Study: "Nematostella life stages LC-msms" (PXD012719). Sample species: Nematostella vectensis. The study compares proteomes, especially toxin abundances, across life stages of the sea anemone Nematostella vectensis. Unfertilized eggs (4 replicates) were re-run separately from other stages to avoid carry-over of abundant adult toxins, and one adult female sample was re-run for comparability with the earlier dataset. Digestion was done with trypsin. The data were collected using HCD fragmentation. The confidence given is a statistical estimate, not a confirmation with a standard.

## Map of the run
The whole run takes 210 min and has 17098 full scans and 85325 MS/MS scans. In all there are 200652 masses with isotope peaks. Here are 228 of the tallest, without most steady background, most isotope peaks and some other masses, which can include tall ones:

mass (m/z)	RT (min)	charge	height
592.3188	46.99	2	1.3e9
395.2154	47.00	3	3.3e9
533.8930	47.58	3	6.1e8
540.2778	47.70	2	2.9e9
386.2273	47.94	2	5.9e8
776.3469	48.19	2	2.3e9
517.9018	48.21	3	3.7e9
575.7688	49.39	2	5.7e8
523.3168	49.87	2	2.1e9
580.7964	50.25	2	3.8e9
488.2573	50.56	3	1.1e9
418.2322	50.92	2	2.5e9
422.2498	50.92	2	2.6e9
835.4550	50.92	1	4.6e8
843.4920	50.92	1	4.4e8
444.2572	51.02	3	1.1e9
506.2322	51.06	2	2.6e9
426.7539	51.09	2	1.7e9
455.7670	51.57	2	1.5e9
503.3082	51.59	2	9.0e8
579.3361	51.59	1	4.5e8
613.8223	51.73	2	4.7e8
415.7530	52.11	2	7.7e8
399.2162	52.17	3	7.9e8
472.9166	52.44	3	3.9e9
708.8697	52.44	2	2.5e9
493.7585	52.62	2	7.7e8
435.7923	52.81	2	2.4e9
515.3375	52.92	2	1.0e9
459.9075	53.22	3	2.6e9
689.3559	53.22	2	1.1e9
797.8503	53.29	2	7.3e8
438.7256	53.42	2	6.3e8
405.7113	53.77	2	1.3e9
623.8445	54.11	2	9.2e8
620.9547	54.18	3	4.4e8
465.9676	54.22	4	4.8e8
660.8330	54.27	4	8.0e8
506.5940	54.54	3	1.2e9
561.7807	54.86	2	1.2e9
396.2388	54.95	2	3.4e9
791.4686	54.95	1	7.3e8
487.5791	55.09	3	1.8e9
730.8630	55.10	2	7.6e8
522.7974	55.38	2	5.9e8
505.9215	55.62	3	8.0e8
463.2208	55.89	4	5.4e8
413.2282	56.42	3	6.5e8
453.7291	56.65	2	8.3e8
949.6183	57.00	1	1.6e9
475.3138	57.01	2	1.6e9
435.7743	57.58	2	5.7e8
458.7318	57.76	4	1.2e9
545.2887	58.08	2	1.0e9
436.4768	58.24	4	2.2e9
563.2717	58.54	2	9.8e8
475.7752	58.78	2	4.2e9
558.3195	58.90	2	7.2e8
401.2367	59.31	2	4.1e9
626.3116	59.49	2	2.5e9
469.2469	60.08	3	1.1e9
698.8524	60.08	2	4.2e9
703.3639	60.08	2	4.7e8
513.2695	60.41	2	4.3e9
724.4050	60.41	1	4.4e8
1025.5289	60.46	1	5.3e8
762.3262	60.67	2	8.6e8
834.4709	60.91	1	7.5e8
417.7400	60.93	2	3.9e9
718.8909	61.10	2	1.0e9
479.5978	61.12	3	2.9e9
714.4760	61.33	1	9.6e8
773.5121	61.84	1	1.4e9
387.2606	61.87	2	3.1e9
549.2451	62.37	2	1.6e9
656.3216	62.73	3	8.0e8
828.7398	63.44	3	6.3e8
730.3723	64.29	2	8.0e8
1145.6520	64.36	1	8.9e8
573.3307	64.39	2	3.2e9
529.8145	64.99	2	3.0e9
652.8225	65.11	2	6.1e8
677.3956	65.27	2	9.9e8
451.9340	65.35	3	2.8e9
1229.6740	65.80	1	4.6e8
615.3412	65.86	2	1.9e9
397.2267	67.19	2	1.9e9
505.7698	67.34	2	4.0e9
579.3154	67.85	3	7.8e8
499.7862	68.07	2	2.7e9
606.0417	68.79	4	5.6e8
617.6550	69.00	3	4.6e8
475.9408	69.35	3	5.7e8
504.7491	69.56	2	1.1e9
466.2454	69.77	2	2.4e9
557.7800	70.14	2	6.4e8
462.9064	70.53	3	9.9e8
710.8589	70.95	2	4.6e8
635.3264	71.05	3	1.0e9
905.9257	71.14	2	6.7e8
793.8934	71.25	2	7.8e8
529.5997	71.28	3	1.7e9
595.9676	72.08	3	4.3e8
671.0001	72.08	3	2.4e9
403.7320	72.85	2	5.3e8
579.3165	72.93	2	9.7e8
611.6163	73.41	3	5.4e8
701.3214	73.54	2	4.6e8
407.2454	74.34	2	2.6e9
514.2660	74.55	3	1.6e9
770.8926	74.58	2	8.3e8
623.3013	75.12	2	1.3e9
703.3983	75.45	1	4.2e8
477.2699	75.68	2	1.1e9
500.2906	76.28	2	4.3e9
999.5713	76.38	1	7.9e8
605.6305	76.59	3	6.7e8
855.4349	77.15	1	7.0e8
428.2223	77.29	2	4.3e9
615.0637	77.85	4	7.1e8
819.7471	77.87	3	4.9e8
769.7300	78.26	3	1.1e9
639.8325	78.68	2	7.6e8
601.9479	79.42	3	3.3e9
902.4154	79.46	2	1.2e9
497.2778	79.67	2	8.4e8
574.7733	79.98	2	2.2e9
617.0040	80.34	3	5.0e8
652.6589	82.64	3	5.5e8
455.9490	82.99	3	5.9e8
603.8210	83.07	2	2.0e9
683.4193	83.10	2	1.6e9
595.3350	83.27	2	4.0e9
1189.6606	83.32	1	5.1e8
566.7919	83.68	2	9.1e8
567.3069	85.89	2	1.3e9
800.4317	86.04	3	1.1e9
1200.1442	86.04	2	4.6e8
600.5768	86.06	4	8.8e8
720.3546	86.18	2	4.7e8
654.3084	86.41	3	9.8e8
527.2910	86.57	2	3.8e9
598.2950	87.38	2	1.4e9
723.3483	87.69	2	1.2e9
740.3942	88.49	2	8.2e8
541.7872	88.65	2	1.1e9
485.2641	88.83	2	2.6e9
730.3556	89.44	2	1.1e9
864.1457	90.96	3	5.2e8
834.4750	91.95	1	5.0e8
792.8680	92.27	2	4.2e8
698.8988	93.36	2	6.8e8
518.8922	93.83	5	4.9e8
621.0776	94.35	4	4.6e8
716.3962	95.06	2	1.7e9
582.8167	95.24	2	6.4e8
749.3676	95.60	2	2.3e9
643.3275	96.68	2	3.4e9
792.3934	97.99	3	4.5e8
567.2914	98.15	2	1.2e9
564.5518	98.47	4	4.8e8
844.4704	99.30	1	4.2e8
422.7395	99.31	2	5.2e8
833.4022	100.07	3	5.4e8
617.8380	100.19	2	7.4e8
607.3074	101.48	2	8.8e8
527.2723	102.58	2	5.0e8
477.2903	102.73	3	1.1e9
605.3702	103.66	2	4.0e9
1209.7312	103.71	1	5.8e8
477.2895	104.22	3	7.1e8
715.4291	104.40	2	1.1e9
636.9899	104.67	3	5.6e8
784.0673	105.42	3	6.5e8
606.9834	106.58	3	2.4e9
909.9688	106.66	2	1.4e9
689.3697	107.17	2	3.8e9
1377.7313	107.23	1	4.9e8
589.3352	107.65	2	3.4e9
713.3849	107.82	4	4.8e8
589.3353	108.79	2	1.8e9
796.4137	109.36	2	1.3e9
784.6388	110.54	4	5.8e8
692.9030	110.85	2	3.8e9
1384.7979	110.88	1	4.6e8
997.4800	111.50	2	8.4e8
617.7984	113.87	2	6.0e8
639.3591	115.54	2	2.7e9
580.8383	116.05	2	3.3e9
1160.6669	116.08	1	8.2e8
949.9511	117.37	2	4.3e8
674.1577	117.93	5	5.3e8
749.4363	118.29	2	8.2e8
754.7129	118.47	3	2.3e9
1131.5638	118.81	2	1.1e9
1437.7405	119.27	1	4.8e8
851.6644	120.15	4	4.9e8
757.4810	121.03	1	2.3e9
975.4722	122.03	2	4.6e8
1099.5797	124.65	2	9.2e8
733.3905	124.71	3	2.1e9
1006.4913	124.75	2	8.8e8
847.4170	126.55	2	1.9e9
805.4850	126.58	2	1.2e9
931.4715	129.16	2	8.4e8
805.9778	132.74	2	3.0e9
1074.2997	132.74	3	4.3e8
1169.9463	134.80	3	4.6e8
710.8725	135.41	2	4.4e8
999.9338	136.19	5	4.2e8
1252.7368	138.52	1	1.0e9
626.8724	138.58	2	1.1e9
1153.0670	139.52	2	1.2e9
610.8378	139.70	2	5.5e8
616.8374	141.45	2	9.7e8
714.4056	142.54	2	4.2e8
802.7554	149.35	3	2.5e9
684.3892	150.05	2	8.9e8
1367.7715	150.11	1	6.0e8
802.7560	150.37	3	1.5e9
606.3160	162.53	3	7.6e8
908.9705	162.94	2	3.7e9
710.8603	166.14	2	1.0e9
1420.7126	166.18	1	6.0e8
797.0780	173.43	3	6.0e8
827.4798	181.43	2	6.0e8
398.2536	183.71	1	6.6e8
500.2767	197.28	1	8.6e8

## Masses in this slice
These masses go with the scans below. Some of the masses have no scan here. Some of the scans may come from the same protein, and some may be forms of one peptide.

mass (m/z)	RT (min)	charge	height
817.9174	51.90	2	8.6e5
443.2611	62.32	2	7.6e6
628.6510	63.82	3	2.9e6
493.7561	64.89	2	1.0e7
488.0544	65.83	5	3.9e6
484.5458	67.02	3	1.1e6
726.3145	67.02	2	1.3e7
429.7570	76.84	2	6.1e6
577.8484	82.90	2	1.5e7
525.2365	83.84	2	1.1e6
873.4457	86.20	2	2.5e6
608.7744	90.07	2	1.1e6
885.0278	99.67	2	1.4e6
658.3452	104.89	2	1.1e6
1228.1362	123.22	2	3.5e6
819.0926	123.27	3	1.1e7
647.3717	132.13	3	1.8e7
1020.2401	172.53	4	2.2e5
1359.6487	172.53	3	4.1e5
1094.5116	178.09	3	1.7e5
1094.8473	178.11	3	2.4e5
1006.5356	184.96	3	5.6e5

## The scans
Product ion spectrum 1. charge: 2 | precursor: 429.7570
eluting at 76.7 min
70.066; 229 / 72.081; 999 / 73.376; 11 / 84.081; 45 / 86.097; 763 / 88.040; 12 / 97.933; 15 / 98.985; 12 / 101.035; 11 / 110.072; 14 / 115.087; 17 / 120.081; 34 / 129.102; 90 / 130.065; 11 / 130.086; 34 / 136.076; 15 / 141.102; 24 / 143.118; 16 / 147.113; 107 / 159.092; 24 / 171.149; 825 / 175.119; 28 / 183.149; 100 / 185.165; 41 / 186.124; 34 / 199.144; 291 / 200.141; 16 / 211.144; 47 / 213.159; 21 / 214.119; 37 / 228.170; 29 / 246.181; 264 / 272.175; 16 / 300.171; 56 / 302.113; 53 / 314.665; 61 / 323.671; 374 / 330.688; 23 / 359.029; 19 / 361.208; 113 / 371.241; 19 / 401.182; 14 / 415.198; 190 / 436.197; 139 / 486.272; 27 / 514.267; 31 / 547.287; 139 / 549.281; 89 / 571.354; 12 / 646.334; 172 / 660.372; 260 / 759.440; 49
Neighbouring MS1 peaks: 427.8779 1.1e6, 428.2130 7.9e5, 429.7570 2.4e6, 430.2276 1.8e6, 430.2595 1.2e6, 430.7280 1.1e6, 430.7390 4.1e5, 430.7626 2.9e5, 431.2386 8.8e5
Rank 1: VVIWDVK
P(correct): 0.99
Fragment ions:
| m/z | ion |
|---|---|
| 72.081 | imm. V |
| 84.081 | imm. K-NH3 |
| 86.097 | imm. L/I |
| 88.040 | imm. D |
| 129.102 | y1-H2O |
| 130.086 | y1-NH3 |
| 147.113 | y1 |
| 159.092 | imm. W |
| 171.149 | a2 |
| 185.165 | internal VI-CO |
| 199.144 | b2 |
| 213.159 | internal VI |
| 228.170 | y2-H2O |
| 246.181 | y2 |
| 272.175 | internal IW-CO |
| 300.171 | internal IW |
| 302.113 | internal WD |
| 330.688 | y5(2+) |
| 361.208 | y3 |
| 401.182 | internal WDV |
| 415.198 | internal IWD |
| 514.267 | internal VIWD |
| 547.287 | y4 |
| 660.372 | y5 |
| 759.440 | y6 |

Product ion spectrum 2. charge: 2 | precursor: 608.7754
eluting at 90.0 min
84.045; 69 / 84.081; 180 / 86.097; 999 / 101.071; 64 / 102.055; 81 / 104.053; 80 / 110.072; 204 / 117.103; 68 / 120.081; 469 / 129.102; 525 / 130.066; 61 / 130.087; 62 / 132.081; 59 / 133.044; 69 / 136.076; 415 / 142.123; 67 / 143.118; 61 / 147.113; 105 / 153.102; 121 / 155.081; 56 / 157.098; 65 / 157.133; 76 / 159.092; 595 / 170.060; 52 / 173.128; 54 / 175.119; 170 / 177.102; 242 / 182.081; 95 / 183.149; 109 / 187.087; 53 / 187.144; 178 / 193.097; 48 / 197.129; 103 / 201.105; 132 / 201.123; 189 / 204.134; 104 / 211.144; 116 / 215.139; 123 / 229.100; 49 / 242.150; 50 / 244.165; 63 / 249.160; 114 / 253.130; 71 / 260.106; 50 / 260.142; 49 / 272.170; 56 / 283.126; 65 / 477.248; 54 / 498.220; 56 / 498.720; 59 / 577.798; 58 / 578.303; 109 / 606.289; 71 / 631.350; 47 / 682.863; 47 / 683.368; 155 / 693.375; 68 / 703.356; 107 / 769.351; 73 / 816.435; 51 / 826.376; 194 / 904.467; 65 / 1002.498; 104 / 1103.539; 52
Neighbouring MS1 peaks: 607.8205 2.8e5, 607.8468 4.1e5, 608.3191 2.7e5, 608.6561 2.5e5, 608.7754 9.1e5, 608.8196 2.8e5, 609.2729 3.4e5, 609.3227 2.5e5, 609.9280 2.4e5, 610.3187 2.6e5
Rank 1: GFWGYEC[+57.0215]IGK
P(correct): 0.99
Fragment ions:
| m/z | ion |
|---|---|
| 84.045 | imm. E-H2O |
| 84.081 | imm. K-NH3 |
| 86.097 | imm. L/I |
| 102.055 | imm. E |
| 120.081 | imm. F |
| 129.102 | y1-H2O |
| 130.087 | y1-NH3 |
| 133.044 | imm. C(cam) |
| 136.076 | imm. Y |
| 147.113 | y1 |
| 159.092 | imm. W |
| 177.102 | a2 |
| 187.087 | b2-H2O |
| 204.134 | y2 |
| 477.248 | y4 |
| 498.220 | y8-NH3(2+) |
| 498.720 | y8-NH3(2+) 13C |
| 606.289 | y5 |
| 769.351 | y6 |
| 826.376 | y7 |

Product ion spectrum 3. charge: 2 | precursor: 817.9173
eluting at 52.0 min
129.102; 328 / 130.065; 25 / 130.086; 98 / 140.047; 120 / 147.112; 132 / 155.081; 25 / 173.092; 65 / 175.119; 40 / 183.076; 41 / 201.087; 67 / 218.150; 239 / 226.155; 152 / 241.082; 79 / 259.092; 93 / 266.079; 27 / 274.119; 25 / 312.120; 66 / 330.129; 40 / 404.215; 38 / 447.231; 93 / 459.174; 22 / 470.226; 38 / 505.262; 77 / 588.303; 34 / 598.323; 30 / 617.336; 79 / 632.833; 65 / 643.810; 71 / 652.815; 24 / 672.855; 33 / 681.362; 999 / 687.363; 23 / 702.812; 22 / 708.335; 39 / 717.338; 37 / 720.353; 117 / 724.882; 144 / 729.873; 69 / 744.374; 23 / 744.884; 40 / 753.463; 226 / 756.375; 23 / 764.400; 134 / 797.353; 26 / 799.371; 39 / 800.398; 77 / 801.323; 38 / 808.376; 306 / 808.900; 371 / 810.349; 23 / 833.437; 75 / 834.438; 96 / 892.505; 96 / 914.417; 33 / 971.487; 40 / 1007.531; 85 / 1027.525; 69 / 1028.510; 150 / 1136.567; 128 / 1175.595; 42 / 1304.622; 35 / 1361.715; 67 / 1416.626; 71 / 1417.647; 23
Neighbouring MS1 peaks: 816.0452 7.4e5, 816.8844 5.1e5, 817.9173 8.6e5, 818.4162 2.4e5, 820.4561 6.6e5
Rank 1: WSPKEDKFAVGSGAR
P(correct): 0.99
Fragment ions:
| m/z | ion |
|---|---|
| 175.119 | y1 |
| 274.119 | b2 |
| 447.231 | y5 |
| 470.226 | internal PKED |
| 598.323 | internal PKEDK |
| 617.336 | y7 |
| 632.833 | y12(2+) |
| 672.855 | y13-NH3(2+) |
| 681.362 | y13(2+) |
| 724.882 | y14(2+) |
| 764.400 | y8 |
| 892.505 | y9 |
| 1007.531 | y10 |
| 1136.567 | y11 |
| 1361.715 | y13 |
Probably co-isolated: EAEEFGHLSQTGEAK (2+), giving y1 147.112, b2 201.087, y2 218.150, b3 330.129, y4 404.215, b4 459.174, y5 505.262, y7 720.353, y8 833.437

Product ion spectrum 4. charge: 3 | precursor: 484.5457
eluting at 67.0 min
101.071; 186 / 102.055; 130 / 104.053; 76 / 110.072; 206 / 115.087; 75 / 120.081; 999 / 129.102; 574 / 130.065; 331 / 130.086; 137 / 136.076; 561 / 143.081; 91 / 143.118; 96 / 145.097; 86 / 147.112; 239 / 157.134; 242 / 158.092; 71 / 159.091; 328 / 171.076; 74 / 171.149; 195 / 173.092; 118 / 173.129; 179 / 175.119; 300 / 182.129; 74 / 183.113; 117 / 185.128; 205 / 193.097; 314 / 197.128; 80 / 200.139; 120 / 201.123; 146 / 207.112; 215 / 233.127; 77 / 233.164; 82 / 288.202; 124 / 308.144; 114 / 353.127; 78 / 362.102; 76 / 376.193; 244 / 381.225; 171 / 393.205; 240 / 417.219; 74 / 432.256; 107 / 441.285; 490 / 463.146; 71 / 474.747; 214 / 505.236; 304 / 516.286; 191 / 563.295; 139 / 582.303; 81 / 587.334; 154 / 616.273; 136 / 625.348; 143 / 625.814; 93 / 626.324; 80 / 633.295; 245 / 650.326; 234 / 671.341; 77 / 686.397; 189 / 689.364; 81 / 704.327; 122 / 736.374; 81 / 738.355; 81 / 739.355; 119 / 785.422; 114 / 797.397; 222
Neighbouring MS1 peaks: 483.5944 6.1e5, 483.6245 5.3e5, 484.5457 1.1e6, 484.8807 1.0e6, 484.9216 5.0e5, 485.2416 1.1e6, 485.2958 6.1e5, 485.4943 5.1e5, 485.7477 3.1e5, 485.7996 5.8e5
Rank 1: VTDMDWAQESNR
P(correct): 0.99
Fragment ions:
| m/z | ion |
|---|---|
| 101.071 | imm. Q |
| 102.055 | imm. E |
| 104.053 | imm. M |
| 158.092 | y1-NH3 |
| 159.091 | imm. W |
| 173.129 | a2 |
| 175.119 | y1 |
| 183.113 | b2-H2O |
| 201.123 | b2 |
| 308.144 | y5-H2O(2+) |
| 362.102 | internal DMD |
| 376.193 | y3 |
| 463.146 | internal TDMD |
| 505.236 | y4 |
| 616.273 | y5-NH3 |
| 633.295 | y5 |
| 704.327 | y6 |

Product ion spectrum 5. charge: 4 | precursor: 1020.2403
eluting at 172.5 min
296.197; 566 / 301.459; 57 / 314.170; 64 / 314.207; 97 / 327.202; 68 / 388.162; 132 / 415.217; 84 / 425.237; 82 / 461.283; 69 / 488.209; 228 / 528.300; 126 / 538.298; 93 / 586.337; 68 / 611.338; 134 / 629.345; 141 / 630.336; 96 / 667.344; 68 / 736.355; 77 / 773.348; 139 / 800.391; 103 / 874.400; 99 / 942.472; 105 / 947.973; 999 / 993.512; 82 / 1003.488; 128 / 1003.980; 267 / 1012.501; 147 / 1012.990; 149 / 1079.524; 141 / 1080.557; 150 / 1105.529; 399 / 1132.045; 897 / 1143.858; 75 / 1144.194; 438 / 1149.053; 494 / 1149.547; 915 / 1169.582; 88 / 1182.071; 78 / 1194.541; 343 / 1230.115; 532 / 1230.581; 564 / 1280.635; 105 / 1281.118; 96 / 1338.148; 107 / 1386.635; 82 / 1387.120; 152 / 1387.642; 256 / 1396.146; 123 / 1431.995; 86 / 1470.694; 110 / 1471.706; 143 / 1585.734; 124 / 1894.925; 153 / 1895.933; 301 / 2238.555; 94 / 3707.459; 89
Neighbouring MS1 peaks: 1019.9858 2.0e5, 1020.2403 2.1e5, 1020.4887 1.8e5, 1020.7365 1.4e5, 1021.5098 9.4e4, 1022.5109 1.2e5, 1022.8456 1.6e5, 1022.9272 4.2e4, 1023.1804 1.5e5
Rank 1: LTVVDTPGFADAVDNTYSWEPIVDYIDHQFESYLR selected as M+2
P(correct): 0.85
Close rivals: LTVVDTPGFADAVDN[+0.9840]TYSWEPIVDYIDHQFESYLR selected as M+1 0.10
A deamidated peptide is hard to tell from a heavier isotope of the unmodified one.
Fragment ions (best match):
| m/z | ion |
|---|---|
| 296.197 | b3-H2O |
| 314.170 | internal VVD |
| 314.207 | b3 |
| 415.217 | internal TVVD |
| 425.237 | internal PIVD |
| 528.300 | b5 |
| 538.298 | y4 |
| 611.338 | b6-H2O |
| 629.345 | b6 |
| 667.344 | y5 |
| 942.472 | y7 |
| 947.973 | y15(2+) |
| 1003.488 | y16-H2O(2+) |
| 1003.980 | y16-NH3(2+) |
| 1012.501 | y16(2+) |
| 1079.524 | y8 |
| 1105.529 | y17(2+) |
| 1149.053 | y18(2+) |
| 1149.547 | y18(2+) 13C |
| 1169.582 | b12-H2O |
| 1194.541 | y9 |
| 1230.581 | y19(2+) |
| 1281.118 | y20(2+) |
| 1338.148 | y21(2+) |
| 1386.635 | y22-H2O(2+) |
| 1387.120 | y22-NH3(2+) |
| 1470.694 | y11 |
| 1471.706 | y24-H2O(2+) |
| 1585.734 | y12 |
| 1894.925 | y15 |
| 1895.933 | y15 13C |

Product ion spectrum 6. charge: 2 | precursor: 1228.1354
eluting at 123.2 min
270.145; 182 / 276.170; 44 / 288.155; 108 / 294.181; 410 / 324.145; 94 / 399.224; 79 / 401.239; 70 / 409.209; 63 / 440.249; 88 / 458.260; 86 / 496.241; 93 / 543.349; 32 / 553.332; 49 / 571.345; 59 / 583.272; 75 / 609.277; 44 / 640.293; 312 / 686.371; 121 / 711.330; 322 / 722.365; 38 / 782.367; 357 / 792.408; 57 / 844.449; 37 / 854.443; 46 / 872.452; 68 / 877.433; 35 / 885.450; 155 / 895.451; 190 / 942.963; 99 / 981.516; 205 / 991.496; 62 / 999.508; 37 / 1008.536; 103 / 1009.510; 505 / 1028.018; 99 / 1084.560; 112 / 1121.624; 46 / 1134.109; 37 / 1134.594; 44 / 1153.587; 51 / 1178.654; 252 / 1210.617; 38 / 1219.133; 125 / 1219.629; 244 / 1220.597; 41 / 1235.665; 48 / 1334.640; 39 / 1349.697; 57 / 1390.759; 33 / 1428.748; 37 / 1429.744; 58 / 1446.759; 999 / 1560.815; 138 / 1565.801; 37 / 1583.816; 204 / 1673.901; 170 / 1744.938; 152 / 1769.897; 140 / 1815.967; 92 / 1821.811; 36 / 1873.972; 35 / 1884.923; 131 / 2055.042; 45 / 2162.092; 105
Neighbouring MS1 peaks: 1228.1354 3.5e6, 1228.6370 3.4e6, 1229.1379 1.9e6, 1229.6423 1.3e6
Rank 1: STVLGIDWHPNNLLLAAGSSDFK
P(correct): 0.99
Fragment ions:
| m/z | ion |
|---|---|
| 270.145 | b3-H2O |
| 276.170 | y2-H2O |
| 288.155 | b3 |
| 294.181 | y2 |
| 324.145 | internal WH |
| 399.224 | internal LGID |
| 401.239 | b4 |
| 409.209 | y3 |
| 440.249 | b5-H2O |
| 458.260 | b5 |
| 496.241 | y4 |
| 543.349 | a6 |
| 553.332 | b6-H2O |
| 571.345 | b6 |
| 583.272 | y5 |
| 640.293 | y6 |
| 686.371 | b7 |
| 711.330 | y7 |
| 782.367 | y8 |
| 792.408 | y15(2+) |
| 854.443 | b8-H2O |
| 872.452 | b8 |
| 877.433 | y9-H2O |
| 885.450 | y16(2+) |
| 895.451 | y9 |
| 942.963 | y17(2+) |
| 981.516 | a9 |
| 991.496 | b9-H2O |
| 999.508 | y18(2+) |
| 1008.536 | y10 |
| 1009.510 | b9 |
| 1028.018 | y19(2+) |
| 1084.560 | y20(2+) |
| 1121.624 | y11 |
| 1219.133 | precursor-H2O(2+) |
| 1219.629 | precursor-NH3(2+) |
| 1220.597 | b11 |
| 1235.665 | y12 |
| 1334.640 | b12 |
| 1349.697 | y13 |
| 1428.748 | y14-H2O |
| 1429.744 | y14-H2O 13C |
| 1446.759 | y14 |
| 1560.815 | b14 |
| 1565.801 | y15-H2O |
| 1583.816 | y15 |
| 1673.901 | b15 |
| 1744.938 | b16 |
| 1769.897 | y16 |
| 1815.967 | b17 |
| 1884.923 | y17 |
| 2055.042 | y19 |
| 2162.092 | b21 |

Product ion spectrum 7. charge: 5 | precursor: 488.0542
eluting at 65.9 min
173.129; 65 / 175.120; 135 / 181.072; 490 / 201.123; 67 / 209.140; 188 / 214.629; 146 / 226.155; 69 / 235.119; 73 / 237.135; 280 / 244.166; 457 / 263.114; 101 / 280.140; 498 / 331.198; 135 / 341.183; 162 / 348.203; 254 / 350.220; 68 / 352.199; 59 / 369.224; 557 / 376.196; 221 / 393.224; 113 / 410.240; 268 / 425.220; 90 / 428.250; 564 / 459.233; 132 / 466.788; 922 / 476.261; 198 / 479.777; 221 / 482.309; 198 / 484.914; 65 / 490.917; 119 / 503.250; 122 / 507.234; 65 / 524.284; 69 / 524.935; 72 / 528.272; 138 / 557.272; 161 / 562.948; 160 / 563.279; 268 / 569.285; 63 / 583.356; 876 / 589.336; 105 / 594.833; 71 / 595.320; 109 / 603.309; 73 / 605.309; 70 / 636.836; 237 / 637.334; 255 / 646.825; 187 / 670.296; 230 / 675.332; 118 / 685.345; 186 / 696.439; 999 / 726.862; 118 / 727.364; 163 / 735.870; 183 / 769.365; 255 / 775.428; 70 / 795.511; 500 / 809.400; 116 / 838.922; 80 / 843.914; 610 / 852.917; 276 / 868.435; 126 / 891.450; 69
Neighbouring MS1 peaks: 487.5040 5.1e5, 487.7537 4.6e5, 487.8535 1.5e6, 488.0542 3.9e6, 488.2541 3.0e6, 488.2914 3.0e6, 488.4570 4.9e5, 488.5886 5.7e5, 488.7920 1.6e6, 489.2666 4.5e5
Rank 1: unassigned

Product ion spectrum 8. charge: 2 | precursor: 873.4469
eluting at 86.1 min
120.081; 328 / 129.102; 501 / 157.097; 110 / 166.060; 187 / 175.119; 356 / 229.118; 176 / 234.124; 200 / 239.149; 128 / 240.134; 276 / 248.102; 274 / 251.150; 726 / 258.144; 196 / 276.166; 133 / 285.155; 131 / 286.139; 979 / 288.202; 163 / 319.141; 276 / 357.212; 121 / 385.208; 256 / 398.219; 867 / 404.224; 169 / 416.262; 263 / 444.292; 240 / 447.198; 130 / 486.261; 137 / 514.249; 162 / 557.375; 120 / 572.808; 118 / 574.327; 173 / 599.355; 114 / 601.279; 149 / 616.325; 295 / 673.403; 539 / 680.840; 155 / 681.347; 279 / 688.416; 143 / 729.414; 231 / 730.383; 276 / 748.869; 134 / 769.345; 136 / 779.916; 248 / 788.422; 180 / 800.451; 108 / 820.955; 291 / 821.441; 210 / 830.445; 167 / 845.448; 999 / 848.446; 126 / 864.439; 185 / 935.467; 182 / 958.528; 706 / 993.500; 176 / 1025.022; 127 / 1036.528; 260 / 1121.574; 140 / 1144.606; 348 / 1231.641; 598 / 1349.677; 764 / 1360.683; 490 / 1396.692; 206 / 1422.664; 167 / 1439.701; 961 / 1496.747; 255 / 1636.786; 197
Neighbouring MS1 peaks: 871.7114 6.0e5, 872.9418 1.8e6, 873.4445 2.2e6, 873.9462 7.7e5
Rank 1: no confident match

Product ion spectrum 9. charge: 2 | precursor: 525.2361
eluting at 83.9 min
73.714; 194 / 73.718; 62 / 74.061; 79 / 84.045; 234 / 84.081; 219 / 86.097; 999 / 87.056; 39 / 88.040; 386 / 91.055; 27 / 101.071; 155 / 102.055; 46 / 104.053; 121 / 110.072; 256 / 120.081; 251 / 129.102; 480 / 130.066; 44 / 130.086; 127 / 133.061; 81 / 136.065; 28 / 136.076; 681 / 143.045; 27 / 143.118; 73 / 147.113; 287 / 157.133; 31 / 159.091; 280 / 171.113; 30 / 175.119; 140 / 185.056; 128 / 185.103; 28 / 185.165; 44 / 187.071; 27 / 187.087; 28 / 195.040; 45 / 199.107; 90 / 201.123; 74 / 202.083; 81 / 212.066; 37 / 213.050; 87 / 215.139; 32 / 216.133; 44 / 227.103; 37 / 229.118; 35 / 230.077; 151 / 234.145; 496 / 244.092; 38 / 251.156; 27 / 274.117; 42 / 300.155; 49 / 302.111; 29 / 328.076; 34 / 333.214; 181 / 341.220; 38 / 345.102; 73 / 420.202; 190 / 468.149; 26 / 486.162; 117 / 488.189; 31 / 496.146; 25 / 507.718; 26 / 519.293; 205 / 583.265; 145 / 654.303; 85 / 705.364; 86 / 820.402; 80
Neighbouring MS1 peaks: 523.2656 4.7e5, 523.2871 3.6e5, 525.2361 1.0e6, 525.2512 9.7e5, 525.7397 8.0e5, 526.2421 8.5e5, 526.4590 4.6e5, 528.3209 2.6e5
Rank 1: DNDWWVSK
P(correct): 0.99
Fragment ions:
| m/z | ion |
|---|---|
| 84.081 | imm. K-NH3 |
| 87.056 | imm. N |
| 88.040 | a1 |
| 129.102 | y1-H2O |
| 130.086 | y1-NH3 |
| 147.113 | y1 |
| 159.091 | imm. W |
| 202.083 | a2 |
| 212.066 | b2-H2O |
| 213.050 | b2-NH3 |
| 216.133 | y2-H2O |
| 230.077 | b2 |
| 234.145 | y2 |
| 328.076 | b3-NH3 |
| 333.214 | y3 |
| 345.102 | b3 |
| 519.293 | y4 |
| 705.364 | y5 |
| 820.402 | y6 |
Probably co-isolated: LGEYTIDQAYGGMR (3+), giving b2 171.113, y1 175.119, b3 300.155, y4 420.202, y5 583.265, y6 654.303

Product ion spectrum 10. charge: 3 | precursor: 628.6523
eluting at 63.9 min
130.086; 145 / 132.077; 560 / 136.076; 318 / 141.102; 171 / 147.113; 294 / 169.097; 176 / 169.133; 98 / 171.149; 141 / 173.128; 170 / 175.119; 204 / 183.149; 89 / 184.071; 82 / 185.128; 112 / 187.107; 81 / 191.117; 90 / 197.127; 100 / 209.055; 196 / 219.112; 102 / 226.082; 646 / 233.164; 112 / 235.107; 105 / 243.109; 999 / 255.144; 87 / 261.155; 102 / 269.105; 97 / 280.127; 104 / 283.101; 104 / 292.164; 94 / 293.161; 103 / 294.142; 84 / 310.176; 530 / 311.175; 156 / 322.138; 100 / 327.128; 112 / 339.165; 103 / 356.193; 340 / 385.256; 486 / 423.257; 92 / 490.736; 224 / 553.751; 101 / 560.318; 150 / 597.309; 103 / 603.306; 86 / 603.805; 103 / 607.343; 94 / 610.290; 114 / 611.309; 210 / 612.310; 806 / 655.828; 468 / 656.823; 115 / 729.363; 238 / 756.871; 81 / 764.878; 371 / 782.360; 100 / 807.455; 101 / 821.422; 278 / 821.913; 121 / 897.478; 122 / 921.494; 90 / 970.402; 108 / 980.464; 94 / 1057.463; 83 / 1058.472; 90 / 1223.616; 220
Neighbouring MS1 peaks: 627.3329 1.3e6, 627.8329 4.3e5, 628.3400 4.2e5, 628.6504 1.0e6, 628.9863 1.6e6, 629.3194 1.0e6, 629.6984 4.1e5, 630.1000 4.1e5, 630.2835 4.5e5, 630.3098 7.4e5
Rank 1: NQLAFSPNDHTVHIYK
P(correct): 0.99
Fragment ions:
| m/z | ion |
|---|---|
| 130.086 | y1-NH3 |
| 136.076 | imm. Y |
| 147.113 | y1 |
| 185.128 | internal LA |
| 191.117 | internal AF-CO |
| 219.112 | internal AF |
| 226.082 | b2-NH3 |
| 235.107 | internal FS |
| 243.109 | b2 |
| 292.164 | y2-H2O |
| 310.176 | y2 |
| 327.128 | internal PND |
| 339.165 | b3-NH3 |
| 356.193 | b3 |
| 423.257 | y3 |
| 553.751 | b10-H2O(2+) |
| 560.318 | y4 |
| 603.306 | y10-H2O(2+) |
| 603.805 | y10-NH3(2+) |
| 612.310 | y10(2+) |
| 655.828 | y11(2+) |
| 729.363 | y12(2+) |
| 764.878 | y13(2+) |
| 821.422 | y14(2+) |
| 1223.616 | y10 |

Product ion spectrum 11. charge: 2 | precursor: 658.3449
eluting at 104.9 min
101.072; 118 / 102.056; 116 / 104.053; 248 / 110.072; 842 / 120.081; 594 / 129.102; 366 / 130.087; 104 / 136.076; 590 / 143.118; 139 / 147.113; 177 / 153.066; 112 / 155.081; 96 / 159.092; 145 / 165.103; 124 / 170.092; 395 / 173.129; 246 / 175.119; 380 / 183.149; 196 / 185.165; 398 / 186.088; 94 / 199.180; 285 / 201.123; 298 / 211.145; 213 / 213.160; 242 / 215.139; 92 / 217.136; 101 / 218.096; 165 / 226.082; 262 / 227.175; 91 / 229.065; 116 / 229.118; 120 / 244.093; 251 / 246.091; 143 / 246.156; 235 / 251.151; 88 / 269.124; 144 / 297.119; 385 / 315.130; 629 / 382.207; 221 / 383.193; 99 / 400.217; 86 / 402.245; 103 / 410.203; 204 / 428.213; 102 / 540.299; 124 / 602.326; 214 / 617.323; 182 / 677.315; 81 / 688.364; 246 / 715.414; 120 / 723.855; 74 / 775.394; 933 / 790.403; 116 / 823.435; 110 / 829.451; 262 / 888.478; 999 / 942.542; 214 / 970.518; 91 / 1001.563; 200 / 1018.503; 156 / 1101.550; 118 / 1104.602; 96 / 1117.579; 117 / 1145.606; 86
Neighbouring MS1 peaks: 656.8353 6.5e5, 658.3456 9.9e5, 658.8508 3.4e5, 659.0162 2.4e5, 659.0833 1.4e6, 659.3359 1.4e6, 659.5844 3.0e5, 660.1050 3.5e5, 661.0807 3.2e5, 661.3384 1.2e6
Rank 1: ENAILSAIEEAR
P(correct): 0.99
Fragment ions:
| m/z | ion |
|---|---|
| 102.056 | a1 |
| 175.119 | y1 |
| 226.082 | b2-H2O |
| 244.093 | b2 |
| 246.156 | y2 |
| 297.119 | b3-H2O |
| 315.130 | b3 |
| 400.217 | a4 |
| 410.203 | b4-H2O |
| 428.213 | b4 |
| 617.323 | y5 |
| 688.364 | y6 |
| 775.394 | y7 |
| 888.478 | y8 |
| 1001.563 | y9 |

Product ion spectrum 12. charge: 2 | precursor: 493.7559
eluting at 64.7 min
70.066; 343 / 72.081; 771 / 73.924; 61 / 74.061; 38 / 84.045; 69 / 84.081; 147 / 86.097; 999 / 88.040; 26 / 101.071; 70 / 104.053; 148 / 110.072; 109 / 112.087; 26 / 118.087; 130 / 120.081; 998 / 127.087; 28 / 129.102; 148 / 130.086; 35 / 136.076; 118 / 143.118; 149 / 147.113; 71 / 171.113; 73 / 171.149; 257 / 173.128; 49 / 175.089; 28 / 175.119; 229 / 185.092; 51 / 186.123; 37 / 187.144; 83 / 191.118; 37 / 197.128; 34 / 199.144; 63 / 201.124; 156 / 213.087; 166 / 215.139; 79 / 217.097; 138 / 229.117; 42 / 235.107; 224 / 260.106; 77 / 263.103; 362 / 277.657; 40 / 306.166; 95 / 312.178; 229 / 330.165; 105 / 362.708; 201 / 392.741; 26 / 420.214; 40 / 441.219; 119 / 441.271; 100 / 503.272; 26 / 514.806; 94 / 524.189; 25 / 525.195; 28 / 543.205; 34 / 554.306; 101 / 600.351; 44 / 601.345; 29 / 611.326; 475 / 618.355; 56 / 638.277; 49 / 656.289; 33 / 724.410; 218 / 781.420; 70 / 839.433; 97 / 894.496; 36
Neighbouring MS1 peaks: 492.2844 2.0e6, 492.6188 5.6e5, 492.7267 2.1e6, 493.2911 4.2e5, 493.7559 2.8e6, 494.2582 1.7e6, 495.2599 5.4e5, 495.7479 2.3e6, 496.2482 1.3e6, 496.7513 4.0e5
Rank 1: DFLGIM[+15.9949]FK
P(correct): 0.98
Fragment ions:
| m/z | ion |
|---|---|
| 84.081 | imm. K-NH3 |
| 86.097 | imm. L/I |
| 88.040 | a1 |
| 104.053 | imm. M |
| 120.081 | imm. F |
| 129.102 | y1-H2O |
| 130.086 | y1-NH3 |
| 143.118 | internal LG-CO |
| 147.113 | y1 |
| 171.113 | internal LG |
| 235.107 | a2 |
| 263.103 | b2 |
| 277.657 | y4(2+) |
| 306.166 | y5(2+) |
| 362.708 | y6(2+) |
| 441.219 | y3 |
| 554.306 | y4 |
| 611.326 | y5 |
| 724.410 | y6 |

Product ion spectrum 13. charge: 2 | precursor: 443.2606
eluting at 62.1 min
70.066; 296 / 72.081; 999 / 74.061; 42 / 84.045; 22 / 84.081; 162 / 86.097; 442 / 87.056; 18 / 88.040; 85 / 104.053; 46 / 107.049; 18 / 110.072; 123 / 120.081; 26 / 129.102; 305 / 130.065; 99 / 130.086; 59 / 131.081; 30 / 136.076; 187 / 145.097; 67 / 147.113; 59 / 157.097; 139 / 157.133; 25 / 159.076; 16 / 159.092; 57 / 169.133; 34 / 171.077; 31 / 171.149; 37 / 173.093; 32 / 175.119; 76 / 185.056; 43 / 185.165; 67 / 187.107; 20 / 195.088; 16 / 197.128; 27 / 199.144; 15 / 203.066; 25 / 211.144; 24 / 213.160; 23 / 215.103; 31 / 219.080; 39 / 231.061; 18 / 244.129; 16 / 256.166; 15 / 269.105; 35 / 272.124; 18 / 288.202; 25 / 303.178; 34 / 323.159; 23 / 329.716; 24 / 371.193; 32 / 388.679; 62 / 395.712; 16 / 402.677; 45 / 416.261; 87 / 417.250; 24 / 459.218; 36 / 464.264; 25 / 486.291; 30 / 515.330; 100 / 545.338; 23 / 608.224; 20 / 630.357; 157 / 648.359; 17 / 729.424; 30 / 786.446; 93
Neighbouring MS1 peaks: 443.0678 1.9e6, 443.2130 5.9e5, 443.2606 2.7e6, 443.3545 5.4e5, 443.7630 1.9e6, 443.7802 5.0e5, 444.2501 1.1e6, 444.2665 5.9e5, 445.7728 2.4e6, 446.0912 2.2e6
Rank 1: VGVDVLQR
P(correct): 0.99
Fragment ions:
| m/z | ion |
|---|---|
| 72.081 | imm. V |
| 84.045 | imm. Q-NH3 |
| 86.097 | imm. L/I |
| 88.040 | imm. D |
| 129.102 | a2 |
| 157.097 | b2 |
| 175.119 | y1 |
| 185.165 | internal VL-CO |
| 187.107 | internal VD-CO |
| 213.160 | internal VL |
| 215.103 | internal VD |
| 256.166 | b3 |
| 272.124 | internal GVD |
| 303.178 | y2 |
| 371.193 | b4 |
| 416.261 | y3 |
| 515.330 | y4 |
| 630.357 | y5 |
| 729.424 | y6 |
| 786.446 | y7 |

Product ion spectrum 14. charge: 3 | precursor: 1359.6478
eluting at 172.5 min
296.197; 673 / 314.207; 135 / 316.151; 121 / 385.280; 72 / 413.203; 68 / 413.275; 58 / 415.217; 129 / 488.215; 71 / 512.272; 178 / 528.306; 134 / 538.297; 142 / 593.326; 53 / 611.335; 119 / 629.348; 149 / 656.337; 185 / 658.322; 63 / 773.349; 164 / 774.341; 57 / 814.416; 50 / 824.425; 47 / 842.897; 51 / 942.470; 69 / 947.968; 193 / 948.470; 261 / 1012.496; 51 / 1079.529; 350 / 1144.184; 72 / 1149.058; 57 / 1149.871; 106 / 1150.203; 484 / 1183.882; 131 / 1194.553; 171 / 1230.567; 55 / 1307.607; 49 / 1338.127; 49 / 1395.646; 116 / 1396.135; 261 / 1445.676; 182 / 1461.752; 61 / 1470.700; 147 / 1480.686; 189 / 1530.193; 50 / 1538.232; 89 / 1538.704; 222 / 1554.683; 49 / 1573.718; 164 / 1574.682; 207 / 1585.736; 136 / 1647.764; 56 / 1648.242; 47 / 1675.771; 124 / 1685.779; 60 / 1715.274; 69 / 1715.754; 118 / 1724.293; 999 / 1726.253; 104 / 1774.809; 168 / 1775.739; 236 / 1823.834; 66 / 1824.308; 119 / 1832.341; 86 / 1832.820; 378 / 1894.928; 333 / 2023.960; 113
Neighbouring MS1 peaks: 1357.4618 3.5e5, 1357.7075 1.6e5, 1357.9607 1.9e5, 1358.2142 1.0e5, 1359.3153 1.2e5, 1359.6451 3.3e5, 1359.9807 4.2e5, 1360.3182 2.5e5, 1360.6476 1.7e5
Rank 1: LTVVDTPGFADAVDNTYSWEPIVDYIDHQFESYLR selected as M+1
P(correct): 0.99
Fragment ions:
| m/z | ion |
|---|---|
| 296.197 | b3-H2O |
| 314.207 | b3 |
| 316.151 | internal VDT |
| 385.280 | a4 |
| 413.203 | internal VDTP |
| 413.275 | b4 |
| 415.217 | internal TVVD |
| 488.215 | internal PGFAD |
| 528.306 | b5 |
| 538.297 | y4 |
| 611.335 | b6-H2O |
| 629.348 | b6 |
| 814.416 | y6 |
| 842.897 | y13(2+) |
| 942.470 | y7 |
| 947.968 | y15(2+) |
| 948.470 | y15(2+) 13C |
| 1012.496 | y16(2+) |
| 1079.529 | y8 |
| 1149.058 | y18(2+) |
| 1194.553 | y9 |
| 1230.567 | y19(2+) |
| 1338.127 | y21(2+) |
| 1395.646 | y22(2+) |
| 1470.700 | y11 |
| 1480.686 | y24(2+) |
| 1573.718 | y26(2+) |
| 1585.736 | y12 |
| 1675.771 | y28(2+) |
| 1715.274 | y29-H2O(2+) |
| 1715.754 | y29-NH3(2+) |
| 1724.293 | y29(2+) |
| 1774.809 | y30(2+) |
| 1823.834 | y31-NH3(2+) |
| 1832.341 | y31(2+) |
| 1894.928 | y15 |
| 2023.960 | y16 |

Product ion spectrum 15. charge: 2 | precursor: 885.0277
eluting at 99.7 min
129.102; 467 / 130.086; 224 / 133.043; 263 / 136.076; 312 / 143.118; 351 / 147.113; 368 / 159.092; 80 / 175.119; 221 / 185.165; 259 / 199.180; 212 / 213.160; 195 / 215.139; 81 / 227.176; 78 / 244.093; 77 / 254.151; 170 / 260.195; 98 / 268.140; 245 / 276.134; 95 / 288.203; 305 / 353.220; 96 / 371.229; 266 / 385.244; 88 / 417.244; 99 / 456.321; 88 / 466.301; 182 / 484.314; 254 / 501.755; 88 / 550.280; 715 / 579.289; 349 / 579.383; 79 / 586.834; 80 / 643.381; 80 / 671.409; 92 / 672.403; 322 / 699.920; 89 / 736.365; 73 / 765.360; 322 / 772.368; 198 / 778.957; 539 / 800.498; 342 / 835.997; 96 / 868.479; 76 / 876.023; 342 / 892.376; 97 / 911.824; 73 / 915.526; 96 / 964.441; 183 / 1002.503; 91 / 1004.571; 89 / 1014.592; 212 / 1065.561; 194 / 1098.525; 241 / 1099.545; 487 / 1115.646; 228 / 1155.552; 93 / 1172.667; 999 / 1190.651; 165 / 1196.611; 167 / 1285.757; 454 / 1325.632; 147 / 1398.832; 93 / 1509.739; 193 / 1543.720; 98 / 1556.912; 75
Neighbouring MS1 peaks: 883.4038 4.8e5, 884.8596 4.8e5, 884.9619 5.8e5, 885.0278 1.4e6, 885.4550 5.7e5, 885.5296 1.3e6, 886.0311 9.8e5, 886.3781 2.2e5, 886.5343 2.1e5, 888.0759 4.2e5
Rank 1: VIGTLLGTVDKGVVEIR
P(correct): 0.99
Fragment ions:
| m/z | ion |
|---|---|
| 175.119 | y1 |
| 185.165 | a2 |
| 199.180 | internal LL-CO |
| 213.160 | b2 |
| 215.139 | internal TL |
| 227.176 | internal LL |
| 288.203 | y2 |
| 353.220 | b4-H2O |
| 371.229 | b4 |
| 385.244 | internal IGTL |
| 417.244 | y3 |
| 456.321 | a5 |
| 466.301 | b5-H2O |
| 484.314 | b5 |
| 579.383 | b6-H2O |
| 586.834 | y11(2+) |
| 643.381 | y12(2+) |
| 672.403 | y6 |
| 699.920 | y13(2+) |
| 778.957 | y15(2+) |
| 800.498 | y7 |
| 876.023 | precursor-H2O(2+) |
| 915.526 | y8 |
| 1014.592 | y9 |
| 1115.646 | y10 |
| 1172.667 | y11 |
| 1285.757 | y12 |
| 1398.832 | y13 |
| 1556.912 | y15 |

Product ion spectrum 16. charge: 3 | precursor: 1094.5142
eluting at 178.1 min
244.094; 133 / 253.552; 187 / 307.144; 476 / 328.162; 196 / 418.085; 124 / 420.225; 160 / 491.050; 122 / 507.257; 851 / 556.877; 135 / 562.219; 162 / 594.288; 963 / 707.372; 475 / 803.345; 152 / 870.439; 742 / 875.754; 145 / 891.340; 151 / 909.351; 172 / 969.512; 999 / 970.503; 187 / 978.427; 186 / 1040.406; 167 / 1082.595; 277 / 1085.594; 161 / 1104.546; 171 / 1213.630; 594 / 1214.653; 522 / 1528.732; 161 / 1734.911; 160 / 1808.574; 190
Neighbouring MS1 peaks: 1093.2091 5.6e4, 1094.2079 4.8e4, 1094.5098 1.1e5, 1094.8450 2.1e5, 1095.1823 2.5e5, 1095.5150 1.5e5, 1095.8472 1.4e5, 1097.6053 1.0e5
Rank 1: MTAEEFEAMLNSNMQDLLMIVYLSSLC[+57.0215]K
P(correct): 0.90
Fragment ions:
| m/z | ion |
|---|---|
| 244.094 | internal QD |
| 307.144 | y2 |
| 420.225 | y3 |
| 507.257 | y4 |
| 562.219 | b5 |
| 594.288 | y5 |
| 707.372 | y6 |
| 870.439 | y7 |
| 891.340 | b8-H2O |
| 909.351 | b8 |
| 969.512 | y8 |
| 1040.406 | b9 |
| 1082.595 | y9 |
| 1213.630 | y10 |

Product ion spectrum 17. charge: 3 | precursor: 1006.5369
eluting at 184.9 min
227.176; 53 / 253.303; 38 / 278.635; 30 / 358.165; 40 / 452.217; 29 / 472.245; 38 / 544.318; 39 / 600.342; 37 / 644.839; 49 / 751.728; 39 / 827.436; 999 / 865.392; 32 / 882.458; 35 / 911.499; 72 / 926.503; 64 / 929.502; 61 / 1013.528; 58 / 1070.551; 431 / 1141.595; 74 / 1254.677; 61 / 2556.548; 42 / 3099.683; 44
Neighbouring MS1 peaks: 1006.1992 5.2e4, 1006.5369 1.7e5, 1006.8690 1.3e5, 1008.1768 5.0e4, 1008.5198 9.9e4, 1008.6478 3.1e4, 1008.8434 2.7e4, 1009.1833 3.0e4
Rank 1: LLEMLETVITYVEEVLAGSVPADNVVGR selected as M+1
P(correct): 0.90
Fragment ions:
| m/z | ion |
|---|---|
| 227.176 | b2 |
| 544.318 | y5 |
| 600.342 | b5 |
| 827.436 | y8 |
| 926.503 | y9 |
| 929.502 | b8 |
| 1013.528 | y10 |
| 1070.551 | y11 |
| 1141.595 | y12 |
| 1254.677 | y13 |

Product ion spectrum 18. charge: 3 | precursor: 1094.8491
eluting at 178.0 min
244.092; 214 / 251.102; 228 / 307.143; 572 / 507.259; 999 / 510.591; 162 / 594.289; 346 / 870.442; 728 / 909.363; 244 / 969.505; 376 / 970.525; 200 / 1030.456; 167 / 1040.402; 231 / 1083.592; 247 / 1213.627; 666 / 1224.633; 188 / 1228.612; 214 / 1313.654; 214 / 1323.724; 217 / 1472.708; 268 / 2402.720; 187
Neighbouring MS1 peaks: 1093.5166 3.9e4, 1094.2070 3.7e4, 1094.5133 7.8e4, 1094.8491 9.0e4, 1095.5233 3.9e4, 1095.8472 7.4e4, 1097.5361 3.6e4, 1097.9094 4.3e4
Rank 1: MTAEEFEAMLNSNMQDLLMIVYLSSLC[+57.0215]K selected as M+1
P(correct): 0.85
Close rivals: none of these 0.15
Fragment ions:
| m/z | ion |
|---|---|
| 244.092 | internal QD |
| 307.143 | y2 |
| 507.259 | y4 |
| 594.289 | y5 |
| 870.442 | y7 |
| 909.363 | b8 |
| 969.505 | y8 |
| 1040.402 | b9 |
| 1213.627 | y10 |

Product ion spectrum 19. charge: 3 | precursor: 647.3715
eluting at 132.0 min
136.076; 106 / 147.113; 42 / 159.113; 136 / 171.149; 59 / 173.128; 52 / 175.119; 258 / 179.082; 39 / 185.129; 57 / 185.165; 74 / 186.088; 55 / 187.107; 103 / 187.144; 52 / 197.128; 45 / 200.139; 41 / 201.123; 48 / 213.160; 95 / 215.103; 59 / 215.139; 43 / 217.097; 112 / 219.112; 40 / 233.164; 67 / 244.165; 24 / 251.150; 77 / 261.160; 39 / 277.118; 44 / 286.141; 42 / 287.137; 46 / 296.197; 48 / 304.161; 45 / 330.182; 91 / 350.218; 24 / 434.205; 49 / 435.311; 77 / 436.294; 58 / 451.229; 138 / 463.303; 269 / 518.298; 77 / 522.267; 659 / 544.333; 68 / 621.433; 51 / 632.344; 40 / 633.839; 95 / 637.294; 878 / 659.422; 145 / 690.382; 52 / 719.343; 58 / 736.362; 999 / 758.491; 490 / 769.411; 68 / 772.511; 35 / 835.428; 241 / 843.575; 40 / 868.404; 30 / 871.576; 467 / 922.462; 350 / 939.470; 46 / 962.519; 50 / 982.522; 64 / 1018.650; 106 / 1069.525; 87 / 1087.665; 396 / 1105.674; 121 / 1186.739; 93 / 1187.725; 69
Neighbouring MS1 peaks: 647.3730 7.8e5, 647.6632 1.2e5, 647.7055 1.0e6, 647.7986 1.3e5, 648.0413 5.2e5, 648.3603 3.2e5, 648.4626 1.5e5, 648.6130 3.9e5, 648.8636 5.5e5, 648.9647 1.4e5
Rank 1: VLIHPVVLFSVVDAFER
P(correct): 0.99
Fragment ions:
| m/z | ion |
|---|---|
| 159.113 | internal SV-CO |
| 175.119 | y1 |
| 185.165 | a2 |
| 187.107 | internal SV |
| 197.128 | internal PV |
| 213.160 | b2 |
| 215.103 | internal VD |
| 219.112 | internal AF |
| 233.164 | internal LF-CO |
| 251.150 | internal IH |
| 261.160 | internal LF |
| 277.118 | internal FE |
| 286.141 | internal VDA |
| 287.137 | y2-NH3 |
| 296.197 | internal PVV |
| 304.161 | y2 |
| 434.205 | y3-NH3 |
| 435.311 | a4 |
| 436.294 | b8(2+) |
| 451.229 | y3 |
| 463.303 | b4 |
| 522.267 | y4 |
| 544.333 | b10-H2O(2+) |
| 632.344 | y11-H2O(2+) |
| 637.294 | y5 |
| 659.422 | b6 |
| 719.343 | y6-NH3 |
| 736.362 | y6 |
| 758.491 | b7 |
| 835.428 | y7 |
| 843.575 | a8 |
| 871.576 | b8 |
| 922.462 | y8 |
| 1018.650 | b9 |
| 1069.525 | y9 |
| 1087.665 | b10-H2O |
| 1105.674 | b10 |
| 1186.739 | b11-H2O |

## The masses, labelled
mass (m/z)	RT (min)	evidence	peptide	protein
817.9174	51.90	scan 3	WSPKEDKFAVGSGAR	Actin-related protein 2/3 complex subunit (A7SZA7)
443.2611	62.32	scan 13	VGVDVLQR	Eukaryotic translation initiation factor 3 subunit F (A7SIV6)
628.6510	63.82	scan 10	NQLAFSPNDHTVHIYK	Actin-related protein 2/3 complex subunit (A7SZA7)
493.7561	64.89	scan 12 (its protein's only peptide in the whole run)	DFLGIM[+15.9949]FK	RNA 3'-terminal phosphate cyclase-like protein (A7SYA4) (rests on one peptide)
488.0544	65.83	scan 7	not assigned	-
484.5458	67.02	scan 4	VTDMDWAQESNR	Actin-related protein 2/3 complex subunit (A7SZA7)
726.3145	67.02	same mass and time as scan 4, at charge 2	VTDMDWAQESNR	Actin-related protein 2/3 complex subunit (A7SZA7)
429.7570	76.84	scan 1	VVIWDVK	Actin-related protein 2/3 complex subunit (A7SZA7)
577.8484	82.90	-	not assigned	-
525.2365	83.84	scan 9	DNDWWVSK	Actin-related protein 2/3 complex subunit (A7SZA7)
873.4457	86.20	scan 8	not assigned	-
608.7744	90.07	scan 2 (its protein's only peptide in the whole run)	GFWGYEC[+57.0215]IGK	Uncharacterized protein (A7SMW3) (rests on one peptide)
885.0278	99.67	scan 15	VIGTLLGTVDKGVVEIR	Eukaryotic translation initiation factor 3 subunit F (A7SIV6)
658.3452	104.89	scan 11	ENAILSAIEEAR	Nuclear pore protein (A7S3U8)
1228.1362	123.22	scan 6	STVLGIDWHPNNLLLAAGSSDFK	Actin-related protein 2/3 complex subunit (A7SZA7)
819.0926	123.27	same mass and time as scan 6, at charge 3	STVLGIDWHPNNLLLAAGSSDFK	Actin-related protein 2/3 complex subunit (A7SZA7)
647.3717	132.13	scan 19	VLIHPVVLFSVVDAFER	Eukaryotic translation initiation factor 3 subunit F (A7SIV6)
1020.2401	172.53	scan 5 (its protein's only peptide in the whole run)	LTVVDTPGFADAVDNTYSWEPIVDYIDHQFESYLR selected as M+2	Septin (A7RLX3) (rests on one peptide)
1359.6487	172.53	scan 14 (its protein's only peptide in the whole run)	LTVVDTPGFADAVDNTYSWEPIVDYIDHQFESYLR selected as M+1	Septin (A7RLX3) (rests on one peptide)
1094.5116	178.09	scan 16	MTAEEFEAMLNSNMQDLLMIVYLSSLC[+57.0215]K	Eukaryotic translation initiation factor 3 subunit F (A7SIV6)
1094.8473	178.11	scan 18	MTAEEFEAMLNSNMQDLLMIVYLSSLC[+57.0215]K selected as M+1	Eukaryotic translation initiation factor 3 subunit F (A7SIV6)
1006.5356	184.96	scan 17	LLEMLETVITYVEEVLAGSVPADNVVGR selected as M+1	Eukaryotic translation initiation factor 3 subunit F (A7SIV6)

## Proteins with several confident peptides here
- Scans 1, 3, 4, 6, 9 and 10: 6 peptides of Actin-related protein 2/3 complex subunit (NEMVEDRAFT_v1g236117, A7SZA7). These scans cover residues 24-39, 58-69, 107-121, 131-138, 146-168 and 357-363 of its 375 residues.
- Scans 13, 15, 16, 17, 18 and 19: 5 peptides of Eukaryotic translation initiation factor 3 subunit F (NEMVEDRAFT_v1g230299, A7SIV6). These scans cover residues 8-24, 32-48, 163-170, 195-222 and 234-261 of its 274 residues.